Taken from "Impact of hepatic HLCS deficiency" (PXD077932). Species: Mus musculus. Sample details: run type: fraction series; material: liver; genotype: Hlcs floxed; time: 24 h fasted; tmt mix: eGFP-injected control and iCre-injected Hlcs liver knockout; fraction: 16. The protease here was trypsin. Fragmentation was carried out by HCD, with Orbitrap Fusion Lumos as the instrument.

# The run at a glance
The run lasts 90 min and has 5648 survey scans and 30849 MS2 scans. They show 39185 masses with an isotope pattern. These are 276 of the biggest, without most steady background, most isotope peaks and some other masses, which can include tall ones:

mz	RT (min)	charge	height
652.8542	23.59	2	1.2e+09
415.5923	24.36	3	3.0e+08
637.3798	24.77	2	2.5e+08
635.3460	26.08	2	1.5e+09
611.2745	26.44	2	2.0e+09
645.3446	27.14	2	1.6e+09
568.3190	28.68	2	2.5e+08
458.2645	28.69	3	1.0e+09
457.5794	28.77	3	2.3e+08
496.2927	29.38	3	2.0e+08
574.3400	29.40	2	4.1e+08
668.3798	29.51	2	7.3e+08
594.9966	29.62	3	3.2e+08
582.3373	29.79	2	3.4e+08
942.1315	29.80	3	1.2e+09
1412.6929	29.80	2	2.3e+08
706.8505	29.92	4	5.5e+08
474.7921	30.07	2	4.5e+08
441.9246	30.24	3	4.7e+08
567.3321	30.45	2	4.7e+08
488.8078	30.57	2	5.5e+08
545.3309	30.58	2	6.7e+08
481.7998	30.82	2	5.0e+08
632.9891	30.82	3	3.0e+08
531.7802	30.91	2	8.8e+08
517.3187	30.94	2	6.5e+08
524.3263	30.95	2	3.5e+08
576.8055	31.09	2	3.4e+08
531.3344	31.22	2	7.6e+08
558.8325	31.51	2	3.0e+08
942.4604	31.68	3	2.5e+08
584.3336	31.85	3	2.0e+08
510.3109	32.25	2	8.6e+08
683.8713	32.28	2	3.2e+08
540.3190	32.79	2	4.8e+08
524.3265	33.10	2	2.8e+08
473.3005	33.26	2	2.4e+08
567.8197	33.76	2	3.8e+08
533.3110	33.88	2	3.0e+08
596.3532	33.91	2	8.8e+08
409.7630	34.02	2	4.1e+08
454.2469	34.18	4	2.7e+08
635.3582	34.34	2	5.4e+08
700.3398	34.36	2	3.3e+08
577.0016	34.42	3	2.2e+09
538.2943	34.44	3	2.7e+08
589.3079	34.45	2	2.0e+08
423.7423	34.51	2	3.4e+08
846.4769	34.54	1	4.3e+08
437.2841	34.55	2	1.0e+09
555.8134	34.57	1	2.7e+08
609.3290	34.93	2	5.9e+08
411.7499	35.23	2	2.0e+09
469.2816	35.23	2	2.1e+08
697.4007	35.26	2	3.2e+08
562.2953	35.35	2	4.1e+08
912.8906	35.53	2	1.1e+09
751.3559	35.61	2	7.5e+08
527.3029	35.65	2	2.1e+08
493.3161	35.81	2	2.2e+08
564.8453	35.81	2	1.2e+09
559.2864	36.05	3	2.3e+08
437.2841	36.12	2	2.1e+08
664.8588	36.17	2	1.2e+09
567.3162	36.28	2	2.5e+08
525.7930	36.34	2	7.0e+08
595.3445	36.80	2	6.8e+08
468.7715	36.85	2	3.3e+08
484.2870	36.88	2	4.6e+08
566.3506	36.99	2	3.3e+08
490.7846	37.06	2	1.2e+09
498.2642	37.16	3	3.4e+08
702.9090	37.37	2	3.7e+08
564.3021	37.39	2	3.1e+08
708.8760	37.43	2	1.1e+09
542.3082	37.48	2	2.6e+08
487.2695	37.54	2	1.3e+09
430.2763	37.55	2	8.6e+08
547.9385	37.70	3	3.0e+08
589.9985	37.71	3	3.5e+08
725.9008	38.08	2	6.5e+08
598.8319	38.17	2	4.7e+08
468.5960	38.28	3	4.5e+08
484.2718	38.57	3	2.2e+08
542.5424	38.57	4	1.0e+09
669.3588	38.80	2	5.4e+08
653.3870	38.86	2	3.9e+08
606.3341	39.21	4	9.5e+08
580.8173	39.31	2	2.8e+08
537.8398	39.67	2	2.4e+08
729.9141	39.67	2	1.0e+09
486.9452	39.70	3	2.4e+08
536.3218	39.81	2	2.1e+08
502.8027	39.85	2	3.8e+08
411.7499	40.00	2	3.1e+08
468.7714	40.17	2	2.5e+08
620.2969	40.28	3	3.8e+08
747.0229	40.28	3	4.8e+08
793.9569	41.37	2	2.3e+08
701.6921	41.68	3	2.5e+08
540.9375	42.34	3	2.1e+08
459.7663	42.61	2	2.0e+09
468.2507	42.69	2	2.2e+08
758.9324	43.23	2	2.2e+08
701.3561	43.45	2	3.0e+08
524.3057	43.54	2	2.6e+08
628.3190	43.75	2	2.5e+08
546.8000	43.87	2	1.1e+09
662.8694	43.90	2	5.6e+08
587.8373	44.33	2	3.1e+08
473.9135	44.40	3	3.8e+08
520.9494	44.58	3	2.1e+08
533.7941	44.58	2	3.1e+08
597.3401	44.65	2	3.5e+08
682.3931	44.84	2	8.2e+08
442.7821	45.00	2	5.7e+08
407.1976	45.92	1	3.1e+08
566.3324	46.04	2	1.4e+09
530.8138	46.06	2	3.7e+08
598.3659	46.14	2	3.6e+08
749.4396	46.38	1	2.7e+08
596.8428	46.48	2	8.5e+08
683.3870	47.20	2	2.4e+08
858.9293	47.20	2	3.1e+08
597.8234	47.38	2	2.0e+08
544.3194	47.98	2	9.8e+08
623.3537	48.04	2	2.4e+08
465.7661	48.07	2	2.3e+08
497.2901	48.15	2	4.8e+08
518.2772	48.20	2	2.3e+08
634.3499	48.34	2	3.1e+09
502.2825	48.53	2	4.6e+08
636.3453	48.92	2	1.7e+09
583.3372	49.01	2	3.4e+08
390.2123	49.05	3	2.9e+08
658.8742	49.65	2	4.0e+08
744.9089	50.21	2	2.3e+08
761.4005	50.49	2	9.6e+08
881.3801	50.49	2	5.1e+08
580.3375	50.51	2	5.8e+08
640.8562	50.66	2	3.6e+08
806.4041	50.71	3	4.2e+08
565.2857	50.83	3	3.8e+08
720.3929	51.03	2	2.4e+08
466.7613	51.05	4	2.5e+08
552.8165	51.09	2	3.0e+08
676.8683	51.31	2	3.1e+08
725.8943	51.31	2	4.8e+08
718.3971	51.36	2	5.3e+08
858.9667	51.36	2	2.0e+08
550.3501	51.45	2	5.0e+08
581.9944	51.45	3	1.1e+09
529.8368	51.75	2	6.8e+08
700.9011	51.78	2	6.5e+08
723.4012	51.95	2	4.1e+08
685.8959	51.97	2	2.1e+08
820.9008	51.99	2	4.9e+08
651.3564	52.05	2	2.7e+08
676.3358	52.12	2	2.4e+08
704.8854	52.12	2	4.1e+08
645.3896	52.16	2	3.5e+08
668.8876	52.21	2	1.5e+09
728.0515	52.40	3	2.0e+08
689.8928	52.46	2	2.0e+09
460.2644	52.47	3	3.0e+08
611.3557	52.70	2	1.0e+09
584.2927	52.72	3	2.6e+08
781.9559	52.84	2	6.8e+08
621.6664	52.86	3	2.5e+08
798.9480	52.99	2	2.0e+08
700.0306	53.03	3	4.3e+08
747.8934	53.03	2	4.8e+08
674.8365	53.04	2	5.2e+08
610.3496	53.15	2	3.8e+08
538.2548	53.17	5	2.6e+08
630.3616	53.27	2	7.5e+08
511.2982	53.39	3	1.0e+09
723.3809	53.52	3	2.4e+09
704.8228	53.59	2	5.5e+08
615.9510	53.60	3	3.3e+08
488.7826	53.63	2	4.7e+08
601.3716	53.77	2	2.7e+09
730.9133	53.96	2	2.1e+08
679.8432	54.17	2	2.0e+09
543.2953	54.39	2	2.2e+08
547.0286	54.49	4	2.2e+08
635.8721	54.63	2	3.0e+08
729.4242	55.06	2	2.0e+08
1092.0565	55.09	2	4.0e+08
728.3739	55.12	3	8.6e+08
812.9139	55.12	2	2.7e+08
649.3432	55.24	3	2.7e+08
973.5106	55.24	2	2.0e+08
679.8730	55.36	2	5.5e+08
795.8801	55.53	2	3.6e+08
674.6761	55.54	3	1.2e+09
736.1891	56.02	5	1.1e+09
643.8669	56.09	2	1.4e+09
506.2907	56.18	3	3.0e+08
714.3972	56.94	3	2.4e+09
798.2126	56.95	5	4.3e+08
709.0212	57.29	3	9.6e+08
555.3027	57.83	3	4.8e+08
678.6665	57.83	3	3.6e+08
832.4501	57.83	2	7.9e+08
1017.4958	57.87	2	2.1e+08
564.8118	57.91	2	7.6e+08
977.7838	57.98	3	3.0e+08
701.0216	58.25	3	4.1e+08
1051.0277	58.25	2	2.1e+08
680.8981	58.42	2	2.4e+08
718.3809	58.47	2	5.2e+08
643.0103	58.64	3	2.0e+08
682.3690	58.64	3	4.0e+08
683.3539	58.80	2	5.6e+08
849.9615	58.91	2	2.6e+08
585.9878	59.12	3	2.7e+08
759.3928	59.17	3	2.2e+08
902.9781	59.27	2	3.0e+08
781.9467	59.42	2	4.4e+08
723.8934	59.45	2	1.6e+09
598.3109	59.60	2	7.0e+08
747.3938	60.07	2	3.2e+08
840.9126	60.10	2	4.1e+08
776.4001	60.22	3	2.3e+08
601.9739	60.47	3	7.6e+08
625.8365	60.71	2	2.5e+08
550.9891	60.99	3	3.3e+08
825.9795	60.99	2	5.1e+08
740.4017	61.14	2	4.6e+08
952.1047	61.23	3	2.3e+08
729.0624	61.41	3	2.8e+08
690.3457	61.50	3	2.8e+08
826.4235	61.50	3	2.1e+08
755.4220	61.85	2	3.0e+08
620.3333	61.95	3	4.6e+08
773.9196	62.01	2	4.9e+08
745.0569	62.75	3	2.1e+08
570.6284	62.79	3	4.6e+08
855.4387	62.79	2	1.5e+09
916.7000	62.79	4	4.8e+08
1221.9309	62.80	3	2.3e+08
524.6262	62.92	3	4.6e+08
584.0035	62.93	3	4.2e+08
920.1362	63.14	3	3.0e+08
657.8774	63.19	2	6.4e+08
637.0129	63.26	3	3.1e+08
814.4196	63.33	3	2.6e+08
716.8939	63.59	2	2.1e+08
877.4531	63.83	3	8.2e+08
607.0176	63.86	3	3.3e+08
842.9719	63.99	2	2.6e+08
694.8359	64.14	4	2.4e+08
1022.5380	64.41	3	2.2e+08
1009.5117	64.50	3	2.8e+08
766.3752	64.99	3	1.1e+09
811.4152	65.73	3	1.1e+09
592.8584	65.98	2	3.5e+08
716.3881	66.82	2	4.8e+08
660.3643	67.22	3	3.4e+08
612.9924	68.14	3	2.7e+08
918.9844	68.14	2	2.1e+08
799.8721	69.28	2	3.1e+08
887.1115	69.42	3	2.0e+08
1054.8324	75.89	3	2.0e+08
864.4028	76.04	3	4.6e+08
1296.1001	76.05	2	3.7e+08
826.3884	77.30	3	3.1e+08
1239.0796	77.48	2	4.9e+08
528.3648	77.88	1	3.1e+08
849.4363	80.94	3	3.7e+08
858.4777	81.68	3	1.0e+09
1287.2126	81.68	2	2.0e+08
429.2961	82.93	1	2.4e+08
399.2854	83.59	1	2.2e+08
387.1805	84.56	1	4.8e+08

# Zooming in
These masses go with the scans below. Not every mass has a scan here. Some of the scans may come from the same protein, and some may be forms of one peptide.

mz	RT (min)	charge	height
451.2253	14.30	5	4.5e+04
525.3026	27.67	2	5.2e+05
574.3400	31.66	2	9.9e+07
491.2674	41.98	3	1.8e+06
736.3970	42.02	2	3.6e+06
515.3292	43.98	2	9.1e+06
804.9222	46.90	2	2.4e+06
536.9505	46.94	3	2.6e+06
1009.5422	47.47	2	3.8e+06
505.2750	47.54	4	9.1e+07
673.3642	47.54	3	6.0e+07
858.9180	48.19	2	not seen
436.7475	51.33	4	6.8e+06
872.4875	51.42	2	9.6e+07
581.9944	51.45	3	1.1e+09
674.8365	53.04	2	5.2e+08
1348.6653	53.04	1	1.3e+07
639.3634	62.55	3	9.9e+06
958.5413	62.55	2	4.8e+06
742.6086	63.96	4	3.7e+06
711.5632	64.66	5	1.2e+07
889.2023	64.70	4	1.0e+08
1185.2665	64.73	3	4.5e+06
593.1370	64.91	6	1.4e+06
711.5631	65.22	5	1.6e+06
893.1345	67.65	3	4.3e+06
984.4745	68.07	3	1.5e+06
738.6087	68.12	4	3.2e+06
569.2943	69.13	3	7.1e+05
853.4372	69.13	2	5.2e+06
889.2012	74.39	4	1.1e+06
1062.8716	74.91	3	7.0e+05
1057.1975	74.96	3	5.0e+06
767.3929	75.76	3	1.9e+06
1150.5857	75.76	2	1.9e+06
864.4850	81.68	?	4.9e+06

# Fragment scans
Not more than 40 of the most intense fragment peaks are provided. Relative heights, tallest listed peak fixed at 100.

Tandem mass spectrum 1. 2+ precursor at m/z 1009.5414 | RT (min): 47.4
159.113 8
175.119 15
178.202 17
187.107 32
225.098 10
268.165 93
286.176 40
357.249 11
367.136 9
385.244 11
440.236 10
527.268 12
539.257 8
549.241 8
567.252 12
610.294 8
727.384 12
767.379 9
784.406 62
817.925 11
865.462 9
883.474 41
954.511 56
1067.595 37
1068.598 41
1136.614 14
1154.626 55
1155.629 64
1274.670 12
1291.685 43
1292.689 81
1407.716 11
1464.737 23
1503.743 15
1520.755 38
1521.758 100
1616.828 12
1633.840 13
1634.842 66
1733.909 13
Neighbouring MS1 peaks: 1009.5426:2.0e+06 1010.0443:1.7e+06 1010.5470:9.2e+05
Fragment assignments: {"175.119": "y1", "440.236": "y4", "527.268": "y5", "784.406": "y8", "883.474": "y9", "954.511": "y10", "1067.595": "y11", "1154.626": "y12", "1520.755": "y16", "1633.840": "y17", "187.107": "b2", "286.176": "b3", "385.244": "b4", "767.379": "y8-17", "865.462": "y9-18", "1136.614": "y12-18", "1274.670": "y13-17", "268.165": "b3-18", "159.113": "a2", "357.249": "a4", "225.098": "internal HS", "367.136": "internal GGDH", "1068.598": "y11 13C", "1155.629": "y12 13C"}
Match: VSVVLGGDHSLAVGSISGHAR - secure
From: Arginase-1 (Arg1, Q61176)

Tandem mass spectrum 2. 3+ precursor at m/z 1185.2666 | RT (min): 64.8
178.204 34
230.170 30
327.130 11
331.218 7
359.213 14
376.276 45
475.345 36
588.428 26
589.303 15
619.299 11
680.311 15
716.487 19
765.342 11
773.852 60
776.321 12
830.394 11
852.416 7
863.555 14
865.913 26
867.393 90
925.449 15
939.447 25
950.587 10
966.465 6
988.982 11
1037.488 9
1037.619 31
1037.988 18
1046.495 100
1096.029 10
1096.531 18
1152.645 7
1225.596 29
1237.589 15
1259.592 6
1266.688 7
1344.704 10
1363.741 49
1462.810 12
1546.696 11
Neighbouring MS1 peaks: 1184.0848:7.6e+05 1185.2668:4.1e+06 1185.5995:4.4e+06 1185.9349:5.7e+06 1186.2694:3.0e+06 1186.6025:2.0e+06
Fragment assignments: {"376.276": "y1", "475.345": "y2", "588.428": "y3", "716.487": "y4", "863.555": "y5", "950.587": "y6", "1037.619": "y7", "1152.645": "y8", "1266.688": "y9", "1363.741": "y10", "1462.810": "y11", "359.213": "b1", "589.303": "b3", "867.393": "b5", "966.465": "b6", "1237.589": "b8", "619.299": "b8^2", "1546.696": "b11", "773.852": "b11^2", "830.394": "b12^2", "865.913": "b13^2", "939.447": "b14^2", "988.982": "b15^2", "1046.495": "b16^2", "1096.029": "b17^2", "765.342": "b11-17^2", "1037.488": "b16-18^2", "1037.988": "b16-17^2", "331.218": "a1", "327.130": "internal PND", "230.170": "cleaved tag", "1096.531": "b17^2 13C"}
Match: (tmt)-ETEYDVRDHGDLAFVDVPNDSSFQIVK(tmt) - secure
From: Arginase-1 (Arg1, Q61176)

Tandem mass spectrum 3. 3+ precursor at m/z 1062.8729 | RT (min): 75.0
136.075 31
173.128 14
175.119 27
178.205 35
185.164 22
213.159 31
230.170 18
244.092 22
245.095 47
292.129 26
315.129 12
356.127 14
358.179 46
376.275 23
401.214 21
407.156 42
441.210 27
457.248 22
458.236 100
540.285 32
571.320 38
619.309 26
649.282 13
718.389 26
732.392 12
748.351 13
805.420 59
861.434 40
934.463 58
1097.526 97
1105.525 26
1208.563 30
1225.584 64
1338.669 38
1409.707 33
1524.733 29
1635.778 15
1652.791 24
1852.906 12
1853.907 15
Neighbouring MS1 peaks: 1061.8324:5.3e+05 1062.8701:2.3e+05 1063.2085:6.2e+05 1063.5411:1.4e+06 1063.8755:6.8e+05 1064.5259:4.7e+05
Fragment assignments: {"175.119": "y1", "401.214": "y3", "458.236": "y4", "571.320": "y5", "718.389": "y6", "805.420": "y7", "934.463": "y8", "1097.526": "y9", "1225.584": "y10", "1338.669": "y11", "1409.707": "y12", "1524.733": "y13", "1652.791": "y14", "1852.906": "y16", "441.210": "y4-17", "1208.563": "y10-17", "1635.778": "y14-17", "185.164": "internal IV-28", "213.159": "internal IV", "244.092": "internal QD", "245.095": "internal PM(ox)", "292.129": "internal QY", "315.129": "internal QDA", "358.179": "internal PM(ox)I", "457.248": "internal PM(ox)IV", "136.075": "Y immonium", "230.170": "cleaved tag", "1853.907": "y16 13C"}
Match: (tmt)-YQDIEPM(ox)IVTVQDALQYESFIGPER - probable
From: Aldehyde oxidase 3 (Aox3, G3X982)

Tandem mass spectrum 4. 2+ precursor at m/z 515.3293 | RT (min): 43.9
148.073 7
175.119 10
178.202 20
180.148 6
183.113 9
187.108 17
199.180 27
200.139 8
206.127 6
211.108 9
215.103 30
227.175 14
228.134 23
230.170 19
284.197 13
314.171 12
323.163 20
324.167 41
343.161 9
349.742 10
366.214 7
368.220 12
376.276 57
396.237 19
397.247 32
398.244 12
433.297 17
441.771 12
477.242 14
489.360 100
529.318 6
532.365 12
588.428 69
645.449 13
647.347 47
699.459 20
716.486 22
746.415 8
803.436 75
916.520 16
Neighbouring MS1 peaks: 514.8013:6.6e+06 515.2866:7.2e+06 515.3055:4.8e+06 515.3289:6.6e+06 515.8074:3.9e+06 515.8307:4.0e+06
Fragment assignments: {"376.276": "y1", "489.360": "y2", "588.428": "y3", "716.486": "y4", "215.103": "b2", "314.171": "b3", "699.459": "y4-17", "187.108": "a2", "343.161": "internal DVQ", "230.170": "cleaved tag"}
Match: VDVQVLK(tmt) - secure
From: Eukaryotic translation initiation factor 4 gamma 1 (Eif4g1, Q6NZJ6)

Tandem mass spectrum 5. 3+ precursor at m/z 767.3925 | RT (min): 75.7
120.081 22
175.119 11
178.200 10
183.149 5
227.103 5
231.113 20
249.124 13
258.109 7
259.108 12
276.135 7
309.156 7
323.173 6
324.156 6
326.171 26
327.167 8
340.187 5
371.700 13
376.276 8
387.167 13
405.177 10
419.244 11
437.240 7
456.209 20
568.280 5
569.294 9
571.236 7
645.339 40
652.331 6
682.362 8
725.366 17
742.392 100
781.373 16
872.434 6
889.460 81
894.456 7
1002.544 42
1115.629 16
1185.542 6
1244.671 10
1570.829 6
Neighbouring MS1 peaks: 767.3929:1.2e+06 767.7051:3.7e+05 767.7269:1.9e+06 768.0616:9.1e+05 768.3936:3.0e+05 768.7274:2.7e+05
Fragment assignments: {"175.119": "y1", "419.244": "y3", "645.339": "y5", "323.173": "y5^2", "742.392": "y6", "371.700": "y6^2", "889.460": "y7", "1002.544": "y8", "1115.629": "y9", "1244.671": "y10", "1570.829": "y13", "405.177": "b3", "1185.542": "b10", "725.366": "y6-17", "872.434": "y7-17", "259.108": "b2-18", "387.167": "b3-18", "249.124": "a2", "227.103": "internal PE", "258.109": "internal QE", "276.135": "internal FQ", "309.156": "internal PTQ-18", "324.156": "internal PPE", "326.171": "internal PLD", "327.167": "internal PTQ", "340.187": "internal PEL", "437.240": "internal PPEL", "456.209": "internal PTQE", "568.280": "internal PPELM", "569.294": "internal PTQEL", "652.331": "internal PLDPTQ", "120.081": "F immonium"}
Match: EFQPLDPTQELIFPPELMR - secure
From: Aldehyde oxidase 3 (Aox3, G3X982)

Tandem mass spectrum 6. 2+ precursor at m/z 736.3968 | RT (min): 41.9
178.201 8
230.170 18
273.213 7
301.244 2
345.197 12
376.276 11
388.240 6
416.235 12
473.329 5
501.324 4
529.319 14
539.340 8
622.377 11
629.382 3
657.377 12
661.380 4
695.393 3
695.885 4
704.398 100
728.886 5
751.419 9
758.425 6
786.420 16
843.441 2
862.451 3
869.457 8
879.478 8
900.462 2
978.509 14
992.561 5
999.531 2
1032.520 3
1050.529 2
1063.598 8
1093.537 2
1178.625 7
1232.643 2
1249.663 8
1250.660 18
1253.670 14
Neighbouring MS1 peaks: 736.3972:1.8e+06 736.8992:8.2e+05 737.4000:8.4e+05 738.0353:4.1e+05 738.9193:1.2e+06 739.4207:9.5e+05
Fragment assignments: {"376.276": "y1", "539.340": "y2", "345.197": "b1", "416.235": "b2", "529.319": "b3", "657.377": "b4", "786.420": "b5", "622.377": "y3-64", "751.419": "y4-64", "879.478": "y5-64", "992.561": "y6-64", "1063.598": "y7-64", "869.457": "b6-64", "1032.520": "b7-64", "388.240": "a2", "501.324": "a3", "629.382": "a4", "758.425": "a5", "704.398": "prec-64^2", "230.170": "cleaved tag"}
Match: (tmt)-DALQEM(ox)YK(tmt) - secure
From: 1-acyl-sn-glycerol-3-phosphate acyltransferase gamma (Agpat3, Q9D517)

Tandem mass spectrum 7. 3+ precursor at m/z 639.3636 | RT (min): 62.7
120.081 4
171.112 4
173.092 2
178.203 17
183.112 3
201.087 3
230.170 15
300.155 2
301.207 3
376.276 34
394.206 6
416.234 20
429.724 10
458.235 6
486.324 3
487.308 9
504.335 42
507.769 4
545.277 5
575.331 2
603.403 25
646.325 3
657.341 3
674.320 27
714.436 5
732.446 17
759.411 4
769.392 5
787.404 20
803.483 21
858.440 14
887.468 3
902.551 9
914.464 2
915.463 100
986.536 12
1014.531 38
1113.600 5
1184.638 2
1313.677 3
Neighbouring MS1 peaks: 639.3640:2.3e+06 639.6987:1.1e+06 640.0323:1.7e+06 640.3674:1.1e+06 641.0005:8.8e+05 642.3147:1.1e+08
Fragment assignments: {"376.276": "y1", "504.335": "y2", "603.403": "y3", "732.446": "y4", "803.483": "y5", "902.551": "y6", "301.207": "b1", "416.234": "b2", "545.277": "b3", "674.320": "b4", "787.404": "b5", "858.440": "b6", "915.463": "b7", "1014.531": "b8", "1113.600": "b9", "1184.638": "b10", "1313.677": "b11", "486.324": "y2-18", "487.308": "y2-17", "714.436": "y4-18", "769.392": "b5-18", "646.325": "a4", "759.411": "a5", "887.468": "a7", "986.536": "a8", "171.112": "internal VA", "173.092": "internal AE-28", "201.087": "internal AE", "300.155": "internal VAE", "230.170": "cleaved tag"}
Match: (tmt)-AN(deam)EELAGVVAEVQK(tmt) - secure
From: Arginase-1 (Arg1, Q61176)

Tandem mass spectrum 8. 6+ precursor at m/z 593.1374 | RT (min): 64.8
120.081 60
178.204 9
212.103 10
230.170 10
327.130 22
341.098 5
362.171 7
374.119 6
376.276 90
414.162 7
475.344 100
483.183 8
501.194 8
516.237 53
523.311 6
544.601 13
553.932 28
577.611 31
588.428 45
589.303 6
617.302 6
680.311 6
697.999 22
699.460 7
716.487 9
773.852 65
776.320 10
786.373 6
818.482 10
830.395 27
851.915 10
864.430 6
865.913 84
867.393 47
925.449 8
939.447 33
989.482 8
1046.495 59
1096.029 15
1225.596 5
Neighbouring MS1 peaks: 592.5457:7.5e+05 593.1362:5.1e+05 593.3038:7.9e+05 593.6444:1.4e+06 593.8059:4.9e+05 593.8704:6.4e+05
Same neutral mass as scan 2, at another charge and at about the same time. Recurring here: that scan's b13^2, b14^2, b16^2, b17^2, y1, y2, y3 and y4.
Fragment assignments: {"376.276": "y1", "475.344": "y2", "588.428": "y3", "716.487": "y4", "589.303": "b3", "867.393": "b5", "773.852": "b11^2", "516.237": "b11^3", "830.395": "b12^2", "553.932": "b12^3", "865.913": "b13^2", "577.611": "b13^3", "939.447": "b14^2", "1046.495": "b16^2", "697.999": "b16^3", "1096.029": "b17^2", "699.460": "y4-17", "212.103": "internal PN", "327.130": "internal PND", "362.171": "internal FVD", "414.162": "internal PNDS", "501.194": "internal PNDSS", "120.081": "F immonium", "230.170": "cleaved tag"}
Match: (tmt)-ETEYDVRDHGDLAFVDVPNDSSFQIVK(tmt) - probable
From: Arginase-1 (Arg1, Q61176)

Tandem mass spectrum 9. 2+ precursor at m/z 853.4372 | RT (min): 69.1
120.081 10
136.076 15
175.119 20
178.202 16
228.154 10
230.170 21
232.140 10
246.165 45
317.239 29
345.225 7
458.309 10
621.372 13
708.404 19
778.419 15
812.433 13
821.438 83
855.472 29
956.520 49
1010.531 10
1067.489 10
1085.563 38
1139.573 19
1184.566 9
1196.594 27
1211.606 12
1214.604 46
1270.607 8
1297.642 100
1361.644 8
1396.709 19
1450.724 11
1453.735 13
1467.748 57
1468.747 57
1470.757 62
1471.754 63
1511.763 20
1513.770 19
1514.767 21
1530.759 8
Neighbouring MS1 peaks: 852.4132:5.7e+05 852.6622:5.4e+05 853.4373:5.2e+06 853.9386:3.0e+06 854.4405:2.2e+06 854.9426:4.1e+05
Fragment assignments: {"175.119": "y1", "232.140": "y2", "345.225": "y3", "458.309": "y4", "621.372": "y5", "708.404": "y6", "855.472": "y7", "956.520": "y8", "1085.563": "y9", "1214.604": "y10", "1361.644": "b9", "1196.594": "y10-18", "1067.489": "b7-18", "120.081": "F immonium", "136.076": "Y immonium", "230.170": "cleaved tag"}
Match: (tmt)-VM(diox)EETFSYLLGR - probable
From: Arginase-1 (Arg1, Q61176)

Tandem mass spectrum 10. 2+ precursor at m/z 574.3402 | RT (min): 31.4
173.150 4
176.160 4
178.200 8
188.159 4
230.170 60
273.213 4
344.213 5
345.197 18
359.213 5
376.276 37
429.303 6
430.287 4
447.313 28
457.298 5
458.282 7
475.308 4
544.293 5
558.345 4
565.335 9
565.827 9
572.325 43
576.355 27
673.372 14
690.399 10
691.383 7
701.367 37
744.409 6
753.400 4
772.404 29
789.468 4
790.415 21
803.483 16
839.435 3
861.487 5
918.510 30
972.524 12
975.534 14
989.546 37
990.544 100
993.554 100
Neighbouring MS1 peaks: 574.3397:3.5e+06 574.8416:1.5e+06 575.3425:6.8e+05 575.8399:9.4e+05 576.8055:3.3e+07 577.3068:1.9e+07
Fragment assignments: {"376.276": "y1", "447.313": "y2", "576.355": "y3", "691.383": "y4", "861.487": "y6", "344.213": "b2", "457.298": "b3", "572.325": "b4", "701.367": "b5", "772.404": "b6", "430.287": "y2-17", "558.345": "y3-18", "673.372": "y4-18", "429.303": "a3", "744.409": "a6", "565.335": "prec-18^2", "565.827": "prec-17^2", "230.170": "cleaved tag"}
Match: (tmt)-GGLDEAK(tmt) - secure
From: Tetratricopeptide repeat protein 39C (Ttc39c, Q8VE09)

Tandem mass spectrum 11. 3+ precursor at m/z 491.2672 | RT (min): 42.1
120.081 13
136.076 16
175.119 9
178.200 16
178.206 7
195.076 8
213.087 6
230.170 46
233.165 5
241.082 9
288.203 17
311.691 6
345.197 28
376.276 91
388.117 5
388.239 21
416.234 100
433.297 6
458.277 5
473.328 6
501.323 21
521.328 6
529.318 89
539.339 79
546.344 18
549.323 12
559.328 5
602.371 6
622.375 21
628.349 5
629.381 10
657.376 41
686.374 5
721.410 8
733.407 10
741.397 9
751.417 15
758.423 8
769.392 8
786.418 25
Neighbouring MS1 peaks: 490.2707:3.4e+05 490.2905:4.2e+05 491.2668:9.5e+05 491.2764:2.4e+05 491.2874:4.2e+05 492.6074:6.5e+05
The same neutral mass as scan 6, in a different charge state and at about the same time. The peaks in common include scan 6's b1, b2, b3, b4, b5, y1 and y2.
Fragment assignments: {"376.276": "y1", "539.339": "y2", "686.374": "y3", "345.197": "b1", "416.234": "b2", "529.318": "b3", "657.376": "b4", "786.418": "b5", "521.328": "y2-18", "622.375": "y3-64", "751.417": "y4-64", "769.392": "b5-17", "388.239": "a2", "501.323": "a3", "629.381": "a4", "758.423": "a5", "136.076": "Y immonium", "230.170": "cleaved tag"}
Match: (tmt)-DALQEM(ox)YK(tmt) - secure
From: 1-acyl-sn-glycerol-3-phosphate acyltransferase gamma (Agpat3, Q9D517)

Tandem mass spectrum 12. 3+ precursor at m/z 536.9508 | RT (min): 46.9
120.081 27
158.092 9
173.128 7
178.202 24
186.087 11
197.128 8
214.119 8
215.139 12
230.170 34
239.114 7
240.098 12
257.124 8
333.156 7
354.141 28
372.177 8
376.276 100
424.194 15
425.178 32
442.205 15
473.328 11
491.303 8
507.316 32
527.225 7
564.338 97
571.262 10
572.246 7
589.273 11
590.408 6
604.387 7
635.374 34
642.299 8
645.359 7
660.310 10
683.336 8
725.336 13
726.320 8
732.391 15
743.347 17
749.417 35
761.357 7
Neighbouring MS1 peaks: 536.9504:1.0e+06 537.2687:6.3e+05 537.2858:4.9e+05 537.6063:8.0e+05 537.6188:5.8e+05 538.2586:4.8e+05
Fragment assignments: {"376.276": "y1", "507.316": "y2", "564.338": "y3", "635.374": "y4", "749.417": "y5", "257.124": "b2", "442.205": "b4", "589.273": "b5", "660.310": "b6", "761.357": "b7", "732.391": "y5-17", "239.114": "b2-18", "240.098": "b2-17", "354.141": "b3-17", "424.194": "b4-18", "425.178": "b4-17", "571.262": "b5-18", "572.246": "b5-17", "642.299": "b6-18", "743.347": "b7-18", "158.092": "internal NA-28", "186.087": "internal NA", "214.119": "internal VN", "333.156": "internal NAF", "120.081": "F immonium", "230.170": "cleaved tag"}
Match: QQNAFATVNAGMK(tmt) - secure
From: Aldehyde oxidase 3 (Aox3, G3X982)

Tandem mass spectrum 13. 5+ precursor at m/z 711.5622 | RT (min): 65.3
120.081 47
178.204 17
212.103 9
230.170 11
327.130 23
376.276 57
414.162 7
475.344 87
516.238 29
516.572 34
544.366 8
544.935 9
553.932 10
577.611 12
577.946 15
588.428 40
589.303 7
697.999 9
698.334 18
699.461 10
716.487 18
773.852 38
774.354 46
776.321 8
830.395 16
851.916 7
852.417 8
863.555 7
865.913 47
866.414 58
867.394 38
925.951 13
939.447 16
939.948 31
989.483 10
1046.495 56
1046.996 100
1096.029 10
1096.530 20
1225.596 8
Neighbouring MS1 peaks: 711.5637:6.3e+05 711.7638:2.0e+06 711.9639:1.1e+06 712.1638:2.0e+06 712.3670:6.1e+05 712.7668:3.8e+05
Same neutral mass as scan 2, at another charge. Shared peaks include that scan's b14^2, b16^2, b17^2, y1, y2, y3, y4 and y5.
Fragment assignments: {"376.276": "y1", "475.344": "y2", "588.428": "y3", "716.487": "y4", "863.555": "y5", "589.303": "b3", "867.394": "b5", "773.852": "b11^2", "516.238": "b11^3", "830.395": "b12^2", "553.932": "b12^3", "865.913": "b13^2", "577.611": "b13^3", "939.447": "b14^2", "1046.495": "b16^2", "697.999": "b16^3", "1096.029": "b17^2", "699.461": "y4-17", "212.103": "internal PN", "327.130": "internal PND", "414.162": "internal PNDS", "120.081": "F immonium", "230.170": "cleaved tag", "516.572": "b11^3 13C", "577.946": "b13^3 13C", "698.334": "b16^3 13C", "774.354": "b11^2 13C", "866.414": "b13^2 13C", "939.948": "b14^2 13C", "1046.996": "b16^2 13C", "1096.530": "b17^2 13C"}
Match: (tmt)-ETEYDVRDHGDLAFVDVPNDSSFQIVK(tmt) - secure
From: Arginase-1 (Arg1, Q61176)

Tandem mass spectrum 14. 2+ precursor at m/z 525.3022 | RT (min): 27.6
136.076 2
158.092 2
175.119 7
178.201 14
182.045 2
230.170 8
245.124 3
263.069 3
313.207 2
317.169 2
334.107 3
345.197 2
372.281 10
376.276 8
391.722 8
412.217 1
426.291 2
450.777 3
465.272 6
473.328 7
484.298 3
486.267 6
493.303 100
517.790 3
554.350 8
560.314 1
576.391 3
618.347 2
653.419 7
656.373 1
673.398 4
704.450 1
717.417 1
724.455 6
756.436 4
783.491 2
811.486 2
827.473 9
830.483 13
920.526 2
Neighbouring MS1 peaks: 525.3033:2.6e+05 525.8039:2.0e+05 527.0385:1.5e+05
Fragment assignments: {"175.119": "y1", "560.314": "y5", "673.398": "y6", "618.347": "b3", "717.417": "b4", "158.092": "y1-17", "245.124": "y2-17", "656.373": "y6-17", "426.291": "b2-64", "554.350": "b3-64", "653.419": "b4-64", "724.455": "b5-64", "811.486": "b6-64", "493.303": "prec-64^2", "230.170": "cleaved tag"}
Match: (tmt)-M(ox)IQVASR - probable
From: Aldehyde oxidase 3 (Aox3, G3X982) (or a close relative)

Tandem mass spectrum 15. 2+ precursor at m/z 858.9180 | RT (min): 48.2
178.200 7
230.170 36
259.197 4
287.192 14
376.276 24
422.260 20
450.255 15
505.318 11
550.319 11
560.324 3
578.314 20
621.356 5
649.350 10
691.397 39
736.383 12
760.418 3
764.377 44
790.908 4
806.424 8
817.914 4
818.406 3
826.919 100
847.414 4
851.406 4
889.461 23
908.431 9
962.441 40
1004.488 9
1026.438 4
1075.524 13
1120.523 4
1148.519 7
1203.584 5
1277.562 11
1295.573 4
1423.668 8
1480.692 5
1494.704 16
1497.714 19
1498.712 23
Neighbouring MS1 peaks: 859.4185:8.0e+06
Fragment assignments: {"376.276": "y1", "505.318": "y2", "691.397": "y3", "806.424": "y4", "287.192": "b1", "450.255": "b2", "578.314": "b3", "649.350": "b4", "764.377": "b5", "1026.438": "b7", "889.461": "y5-64", "1004.488": "y6-64", "1075.524": "y7-64", "1203.584": "y8-64", "847.414": "b6-64", "962.441": "b7-64", "1148.519": "b8-64", "1277.562": "b9-64", "259.197": "a1", "422.260": "a2", "550.319": "a3", "621.356": "a4", "736.383": "a5", "826.919": "prec-64^2", "230.170": "cleaved tag"}
Match: (tmt)-GYQADM(ox)DWEK(tmt) - secure
From: Aldehyde oxidase 3 (Aox3, G3X982)

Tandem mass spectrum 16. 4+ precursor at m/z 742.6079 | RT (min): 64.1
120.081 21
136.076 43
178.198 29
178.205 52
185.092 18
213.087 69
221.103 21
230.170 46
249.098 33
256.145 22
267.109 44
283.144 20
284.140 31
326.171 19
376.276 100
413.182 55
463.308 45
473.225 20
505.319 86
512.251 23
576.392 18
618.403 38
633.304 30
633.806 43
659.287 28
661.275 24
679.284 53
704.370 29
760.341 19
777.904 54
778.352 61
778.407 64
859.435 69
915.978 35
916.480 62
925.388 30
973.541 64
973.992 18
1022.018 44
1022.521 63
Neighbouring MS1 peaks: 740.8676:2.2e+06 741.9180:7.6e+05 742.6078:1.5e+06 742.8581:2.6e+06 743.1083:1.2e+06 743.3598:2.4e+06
Fragment assignments: {"376.276": "y1", "505.319": "y2", "618.403": "y3", "973.541": "y6", "704.370": "y9^2", "777.904": "y10^2", "859.435": "y11^2", "915.978": "y12^2", "1022.018": "y14^2", "267.109": "b2", "679.284": "b5", "778.352": "b6", "925.388": "b7", "249.098": "b2-18", "661.275": "b5-18", "760.341": "b6-18", "185.092": "internal PD-28", "213.087": "internal PD", "256.145": "internal PW-28", "284.140": "internal PW", "326.171": "internal PDL", "413.182": "internal PWE", "512.251": "internal PWEV", "659.287": "internal PWEVM(ox)", "120.081": "F immonium", "136.076": "Y immonium", "230.170": "cleaved tag", "778.407": "y10^2 13C", "916.480": "y12^2 13C", "1022.521": "y14^2 13C"}
Match: EHPWEVM(ox)PDLYFYRDPEEIEK(tmt) - secure
From: Small ribosomal subunit protein uS2 (Rpsa, P14206)

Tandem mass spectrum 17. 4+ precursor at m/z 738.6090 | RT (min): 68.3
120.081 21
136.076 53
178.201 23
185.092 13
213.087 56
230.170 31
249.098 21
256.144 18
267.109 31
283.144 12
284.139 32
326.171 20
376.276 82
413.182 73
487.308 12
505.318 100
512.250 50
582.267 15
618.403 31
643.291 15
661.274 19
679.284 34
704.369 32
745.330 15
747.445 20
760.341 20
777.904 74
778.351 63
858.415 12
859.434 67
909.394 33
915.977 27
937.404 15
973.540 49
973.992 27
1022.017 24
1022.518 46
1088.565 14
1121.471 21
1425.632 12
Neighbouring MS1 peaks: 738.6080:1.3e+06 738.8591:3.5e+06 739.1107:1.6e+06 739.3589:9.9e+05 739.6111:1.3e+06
Against scan 16, the neutral mass is about 16.00 Da lighter. Shared peaks include that scan's y2, y3, y6, y9^2, y10^2, y11^2, y12^2 and y14^2. Shifted by that mass: scan 16's b7 to 909.394.
Fragment assignments: {"376.276": "y1", "505.318": "y2", "618.403": "y3", "747.445": "y4", "973.540": "y6", "1088.565": "y7", "704.369": "y9^2", "777.904": "y10^2", "859.434": "y11^2", "915.977": "y12^2", "1022.017": "y14^2", "267.109": "b2", "679.284": "b5", "778.351": "b6", "909.394": "b7", "1121.471": "b9", "487.308": "y2-18", "249.098": "b2-18", "661.274": "b5-18", "760.341": "b6-18", "185.092": "internal PD-28", "213.087": "internal PD", "256.144": "internal PW-28", "284.139": "internal PW", "326.171": "internal PDL", "413.182": "internal PWE", "512.250": "internal PWEV", "582.267": "internal FYRD", "643.291": "internal PWEVM", "120.081": "F immonium", "136.076": "Y immonium", "230.170": "cleaved tag", "1022.518": "y14^2 13C"}
Match: EHPWEVMPDLYFYRDPEEIEK(tmt) - secure
From: Small ribosomal subunit protein uS2 (Rpsa, P14206)

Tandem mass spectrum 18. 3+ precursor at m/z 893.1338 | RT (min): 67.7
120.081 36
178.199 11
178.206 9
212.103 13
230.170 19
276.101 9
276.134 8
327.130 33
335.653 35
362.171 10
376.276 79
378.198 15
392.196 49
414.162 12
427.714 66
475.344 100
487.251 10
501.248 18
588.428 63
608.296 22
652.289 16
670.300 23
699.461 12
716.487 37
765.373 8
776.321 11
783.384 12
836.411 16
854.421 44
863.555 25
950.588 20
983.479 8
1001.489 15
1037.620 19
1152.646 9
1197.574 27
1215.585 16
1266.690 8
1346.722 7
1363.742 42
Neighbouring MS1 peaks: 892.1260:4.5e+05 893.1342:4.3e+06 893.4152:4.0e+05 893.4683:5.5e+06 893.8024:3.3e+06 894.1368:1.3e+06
Against scan 13, the neutral mass is about 876.40 Da lighter. Recurring here: scan 13's y1, y2, y3, y4 and y5. Shifted by that mass, divided by the ion's charge: scan 13's b11^2 to 335.653 (b4^2 here), b12^2 to 392.196 (b5^2 here), b13^2 to 427.714 (b6^2 here), b14^2 to 501.248 (b7^2 here), b16^2 to 608.296 (b9^2 here).
Fragment assignments: {"376.276": "y1", "475.344": "y2", "588.428": "y3", "716.487": "y4", "863.555": "y5", "950.588": "y6", "1037.620": "y7", "1152.646": "y8", "1266.690": "y9", "1363.742": "y10", "670.300": "b4", "335.653": "b4^2", "783.384": "b5", "392.196": "b5^2", "854.421": "b6", "427.714": "b6^2", "1001.489": "b7", "501.248": "b7^2", "1215.585": "b9", "608.296": "b9^2", "699.461": "y4-17", "1346.722": "y10-17", "652.289": "b4-18", "765.373": "b5-18", "836.411": "b6-18", "983.479": "b7-18", "1197.574": "b9-18", "212.103": "internal PN", "276.134": "internal FQ", "327.130": "internal PND", "362.171": "internal FVD", "414.162": "internal PNDS", "120.081": "F immonium", "230.170": "cleaved tag"}
Match: (tmt)-DH(ox)GDLAFVDVPNDSSFQIVK(tmt) - favoured or (tmt)-H(ox)DGDLAFVDVPNDSSFQIVK(tmt) - outside chance
The order of two neighbouring residues is in doubt.
From: Arginase-1 (Arg1, Q61176), if the peptide is right

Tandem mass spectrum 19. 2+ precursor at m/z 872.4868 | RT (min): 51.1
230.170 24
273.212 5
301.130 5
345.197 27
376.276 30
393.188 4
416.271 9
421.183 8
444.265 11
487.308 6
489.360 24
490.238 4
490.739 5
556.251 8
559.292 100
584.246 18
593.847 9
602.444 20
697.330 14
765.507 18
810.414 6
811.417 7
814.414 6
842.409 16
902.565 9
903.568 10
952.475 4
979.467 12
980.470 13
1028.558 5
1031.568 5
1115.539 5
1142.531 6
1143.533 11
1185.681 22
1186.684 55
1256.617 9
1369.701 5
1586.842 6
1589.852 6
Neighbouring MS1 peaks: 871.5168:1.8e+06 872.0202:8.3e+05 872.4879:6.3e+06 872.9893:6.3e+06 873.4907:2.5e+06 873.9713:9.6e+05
Fragment assignments: {"376.276": "y1", "489.360": "y2", "602.444": "y3", "765.507": "y4", "902.565": "y5", "1185.681": "y8", "345.197": "b1", "444.265": "b2", "559.292": "b3", "842.409": "b6", "979.467": "b7", "490.238": "b7^2", "1142.531": "b8", "416.271": "a2", "814.414": "a6", "301.130": "internal HY", "421.183": "internal PGEH", "584.246": "internal PGEHY", "697.330": "internal PGEHYI", "230.170": "cleaved tag", "490.739": "b7^2 13C", "980.470": "b7 13C"}
Match: (tmt)-DVDPGEHYIIK(tmt) - secure
From: Arginase-1 (Arg1, Q61176)

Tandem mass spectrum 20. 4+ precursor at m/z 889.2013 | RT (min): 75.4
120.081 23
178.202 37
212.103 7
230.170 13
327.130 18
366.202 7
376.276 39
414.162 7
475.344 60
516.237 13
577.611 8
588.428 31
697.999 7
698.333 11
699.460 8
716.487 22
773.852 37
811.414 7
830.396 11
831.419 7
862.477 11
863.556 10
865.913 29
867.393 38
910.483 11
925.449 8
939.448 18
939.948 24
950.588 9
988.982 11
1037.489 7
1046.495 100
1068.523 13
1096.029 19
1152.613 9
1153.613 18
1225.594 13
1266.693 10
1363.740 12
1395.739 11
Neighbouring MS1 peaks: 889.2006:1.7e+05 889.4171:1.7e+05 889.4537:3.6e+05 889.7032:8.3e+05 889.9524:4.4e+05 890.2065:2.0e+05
Same neutral mass as scan 13, in a different charge state, but 10 min later. The peaks in common include scan 13's b16^2, b16^3, b17^2, y1, y2, y3, y4 and y5.
Fragment assignments: {"376.276": "y1", "475.344": "y2", "588.428": "y3", "716.487": "y4", "863.556": "y5", "950.588": "y6", "1266.693": "y9", "1363.740": "y10", "811.414": "y20^3", "867.393": "b5", "773.852": "b11^2", "516.237": "b11^3", "830.396": "b12^2", "865.913": "b13^2", "577.611": "b13^3", "939.448": "b14^2", "988.982": "b15^2", "1046.495": "b16^2", "697.999": "b16^3", "1096.029": "b17^2", "699.460": "y4-17", "1037.489": "b16-18^2", "212.103": "internal PN", "327.130": "internal PND", "414.162": "internal PNDS", "120.081": "F immonium", "230.170": "cleaved tag", "698.333": "b16^3 13C", "939.948": "b14^2 13C"}
Match: (tmt)-ETEYDVRDHGDLAFVDVPNDSSFQIVK(tmt) - secure
From: Arginase-1 (Arg1, Q61176)

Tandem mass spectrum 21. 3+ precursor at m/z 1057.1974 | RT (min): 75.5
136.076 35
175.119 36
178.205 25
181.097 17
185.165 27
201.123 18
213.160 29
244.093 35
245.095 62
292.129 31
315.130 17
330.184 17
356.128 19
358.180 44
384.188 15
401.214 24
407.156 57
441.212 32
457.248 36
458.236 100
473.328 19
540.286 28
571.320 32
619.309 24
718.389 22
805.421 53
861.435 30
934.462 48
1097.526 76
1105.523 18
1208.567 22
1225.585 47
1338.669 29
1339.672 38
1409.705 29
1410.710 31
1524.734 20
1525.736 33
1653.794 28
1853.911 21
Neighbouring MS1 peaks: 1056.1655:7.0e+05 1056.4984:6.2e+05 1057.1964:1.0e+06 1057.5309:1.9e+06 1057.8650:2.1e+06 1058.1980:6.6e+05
Compared with scan 3, the neutral mass is about 17.03 Da lighter. Recurring here: that scan's y6, y7, y8, y9, y10, y11, y12 and y13.
Fragment assignments: {"175.119": "y1", "401.214": "y3", "458.236": "y4", "571.320": "y5", "718.389": "y6", "805.421": "y7", "934.462": "y8", "1097.526": "y9", "1225.585": "y10", "1338.669": "y11", "1409.705": "y12", "1524.734": "y13", "213.160": "b2", "619.309": "b5", "861.435": "b7", "1105.523": "b9", "384.188": "y3-17", "441.212": "y4-17", "1208.567": "y10-17", "185.165": "a2", "201.123": "internal VT", "244.093": "internal QD", "245.095": "internal PM(ox)", "292.129": "internal YQ", "315.130": "internal QDA", "358.180": "internal PM(ox)I", "407.156": "internal YQD", "457.248": "internal PM(ox)IV", "136.076": "Y immonium", "1339.672": "y11 13C", "1410.710": "y12 13C", "1525.736": "y13 13C"}
Match: IVYQDIEPM(ox)IVTVQDALQYESFIGPER - probable
From: Aldehyde oxidase 3 (Aox3, G3X982)

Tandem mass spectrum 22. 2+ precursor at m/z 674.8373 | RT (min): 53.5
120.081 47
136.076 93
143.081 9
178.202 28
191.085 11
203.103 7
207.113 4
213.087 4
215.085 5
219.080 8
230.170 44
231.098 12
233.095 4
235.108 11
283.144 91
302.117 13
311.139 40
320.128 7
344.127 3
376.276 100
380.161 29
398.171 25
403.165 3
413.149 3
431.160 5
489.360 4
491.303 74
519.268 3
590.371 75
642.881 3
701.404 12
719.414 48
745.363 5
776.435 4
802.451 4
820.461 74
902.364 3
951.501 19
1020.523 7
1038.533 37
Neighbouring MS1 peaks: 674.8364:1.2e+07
Fragment assignments: {"376.276": "y1", "491.303": "y2", "590.371": "y3", "719.414": "y4", "820.461": "y5", "951.501": "y6", "1038.533": "y7", "311.139": "b2", "398.171": "b3", "701.404": "y4-18", "802.451": "y5-18", "1020.523": "y7-18", "380.161": "b3-18", "283.144": "a2", "191.085": "internal SM-28", "203.103": "internal TE-28", "207.113": "internal FS-28", "213.087": "internal TE-18", "215.085": "internal MT-18", "219.080": "internal SM", "231.098": "internal TE", "233.095": "internal MT", "235.108": "internal FS", "302.117": "internal SMT-18", "320.128": "internal SMT", "120.081": "F immonium", "136.076": "Y immonium", "230.170": "cleaved tag"}
Match: YFSMTEVDK(tmt) - secure
From: Arginase-1 (Arg1, Q61176)

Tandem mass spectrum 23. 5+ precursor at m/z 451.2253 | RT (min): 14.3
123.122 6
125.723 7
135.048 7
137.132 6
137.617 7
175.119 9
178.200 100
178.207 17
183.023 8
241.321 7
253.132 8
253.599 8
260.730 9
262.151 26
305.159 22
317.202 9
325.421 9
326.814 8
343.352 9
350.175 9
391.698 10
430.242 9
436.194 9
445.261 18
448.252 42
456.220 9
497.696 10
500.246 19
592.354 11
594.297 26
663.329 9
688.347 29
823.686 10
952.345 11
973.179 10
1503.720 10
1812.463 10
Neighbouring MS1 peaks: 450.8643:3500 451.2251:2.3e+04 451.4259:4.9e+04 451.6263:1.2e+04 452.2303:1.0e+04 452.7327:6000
Fragment assignments: {"175.119": "y1", "262.151": "y2", "448.252": "y4", "317.202": "b1", "445.261": "b2", "688.347": "b4", "594.297": "b8^2", "430.242": "y4-18", "391.698": "y7-18^2", "456.220": "y8-17^2", "500.246": "internal DLRD"}
Match: (tmt)-SQQDLRDDHQQSHSVSR - probable
From: Protein transport protein Sec16B (Sec16b, Q91XT4)

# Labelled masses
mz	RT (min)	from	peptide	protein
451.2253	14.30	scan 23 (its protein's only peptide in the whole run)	(tmt)-SQQDLRDDHQQSHSVSR	Sec16b (rests on one peptide)
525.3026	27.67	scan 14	(tmt)-M(ox)IQVASR	Aox3 (or a close relative)
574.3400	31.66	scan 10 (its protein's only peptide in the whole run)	(tmt)-GGLDEAK(tmt)	Ttc39c (rests on one peptide)
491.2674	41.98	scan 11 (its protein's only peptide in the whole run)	(tmt)-DALQEM(ox)YK(tmt)	Agpat3 (rests on one peptide)
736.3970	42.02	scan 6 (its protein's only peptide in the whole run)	(tmt)-DALQEM(ox)YK(tmt)	Agpat3 (rests on one peptide)
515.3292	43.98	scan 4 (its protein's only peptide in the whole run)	VDVQVLK(tmt)	Eif4g1 (rests on one peptide)
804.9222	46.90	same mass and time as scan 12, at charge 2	QQNAFATVNAGMK(tmt)	Aox3
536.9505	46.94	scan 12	QQNAFATVNAGMK(tmt)	Aox3
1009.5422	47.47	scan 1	VSVVLGGDHSLAVGSISGHAR	Arg1
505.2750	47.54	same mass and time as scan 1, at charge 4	VSVVLGGDHSLAVGSISGHAR	Arg1
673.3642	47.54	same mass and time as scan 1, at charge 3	VSVVLGGDHSLAVGSISGHAR	Arg1
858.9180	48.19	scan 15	(tmt)-GYQADM(ox)DWEK(tmt)	Aox3
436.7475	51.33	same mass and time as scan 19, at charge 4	(tmt)-DVDPGEHYIIK(tmt)	Arg1
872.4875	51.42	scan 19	(tmt)-DVDPGEHYIIK(tmt)	Arg1
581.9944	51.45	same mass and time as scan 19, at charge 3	(tmt)-DVDPGEHYIIK(tmt)	Arg1
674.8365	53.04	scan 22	YFSMTEVDK(tmt)	Arg1
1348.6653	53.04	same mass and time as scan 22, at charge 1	YFSMTEVDK(tmt)	Arg1
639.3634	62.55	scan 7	(tmt)-AN(deam)EELAGVVAEVQK(tmt)	Arg1
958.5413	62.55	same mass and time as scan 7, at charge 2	(tmt)-AN(deam)EELAGVVAEVQK(tmt)	Arg1
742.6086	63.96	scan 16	EHPWEVM(ox)PDLYFYRDPEEIEK(tmt)	Rpsa
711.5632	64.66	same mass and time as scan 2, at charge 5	(tmt)-ETEYDVRDHGDLAFVDVPNDSSFQIVK(tmt)	Arg1
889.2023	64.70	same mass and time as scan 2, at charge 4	(tmt)-ETEYDVRDHGDLAFVDVPNDSSFQIVK(tmt)	Arg1
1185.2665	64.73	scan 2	(tmt)-ETEYDVRDHGDLAFVDVPNDSSFQIVK(tmt)	Arg1
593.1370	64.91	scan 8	(tmt)-ETEYDVRDHGDLAFVDVPNDSSFQIVK(tmt)	Arg1
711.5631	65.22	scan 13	(tmt)-ETEYDVRDHGDLAFVDVPNDSSFQIVK(tmt)	Arg1
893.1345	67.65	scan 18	(tmt)-DH(ox)GDLAFVDVPNDSSFQIVK(tmt) (uncertain)	Arg1, if the peptide is right
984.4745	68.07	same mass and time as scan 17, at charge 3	EHPWEVMPDLYFYRDPEEIEK(tmt)	Rpsa
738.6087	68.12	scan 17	EHPWEVMPDLYFYRDPEEIEK(tmt)	Rpsa
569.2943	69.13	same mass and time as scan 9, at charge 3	(tmt)-VM(diox)EETFSYLLGR	Arg1
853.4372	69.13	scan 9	(tmt)-VM(diox)EETFSYLLGR	Arg1
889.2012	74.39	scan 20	(tmt)-ETEYDVRDHGDLAFVDVPNDSSFQIVK(tmt)	Arg1
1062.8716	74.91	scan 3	(tmt)-YQDIEPM(ox)IVTVQDALQYESFIGPER	Aox3
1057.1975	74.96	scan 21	IVYQDIEPM(ox)IVTVQDALQYESFIGPER	Aox3
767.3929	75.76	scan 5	EFQPLDPTQELIFPPELMR	Aox3
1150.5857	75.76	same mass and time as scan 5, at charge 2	EFQPLDPTQELIFPPELMR	Aox3
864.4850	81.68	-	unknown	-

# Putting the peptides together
- Scans 1, 2, 7, 8, 9, 13, 19, 20 and 22: 6 peptides of Arginase-1 (Arg1, Q61176). These scans cover residues 42-68, 76-89, 93-113, 181-191, 197-205 and 211-222 of its 323 residues. Scan 18 may belong here too.
- Scans 3, 5, 12, 14, 15 and 21: 6 peptides of Aldehyde oxidase 3 (Aox3, G3X982). These scans cover residues 206-224, 434-446, 691-717, 1051-1057 and 1140-1149 of its 1335 residues. 1 of the peptides could also come from a close relative.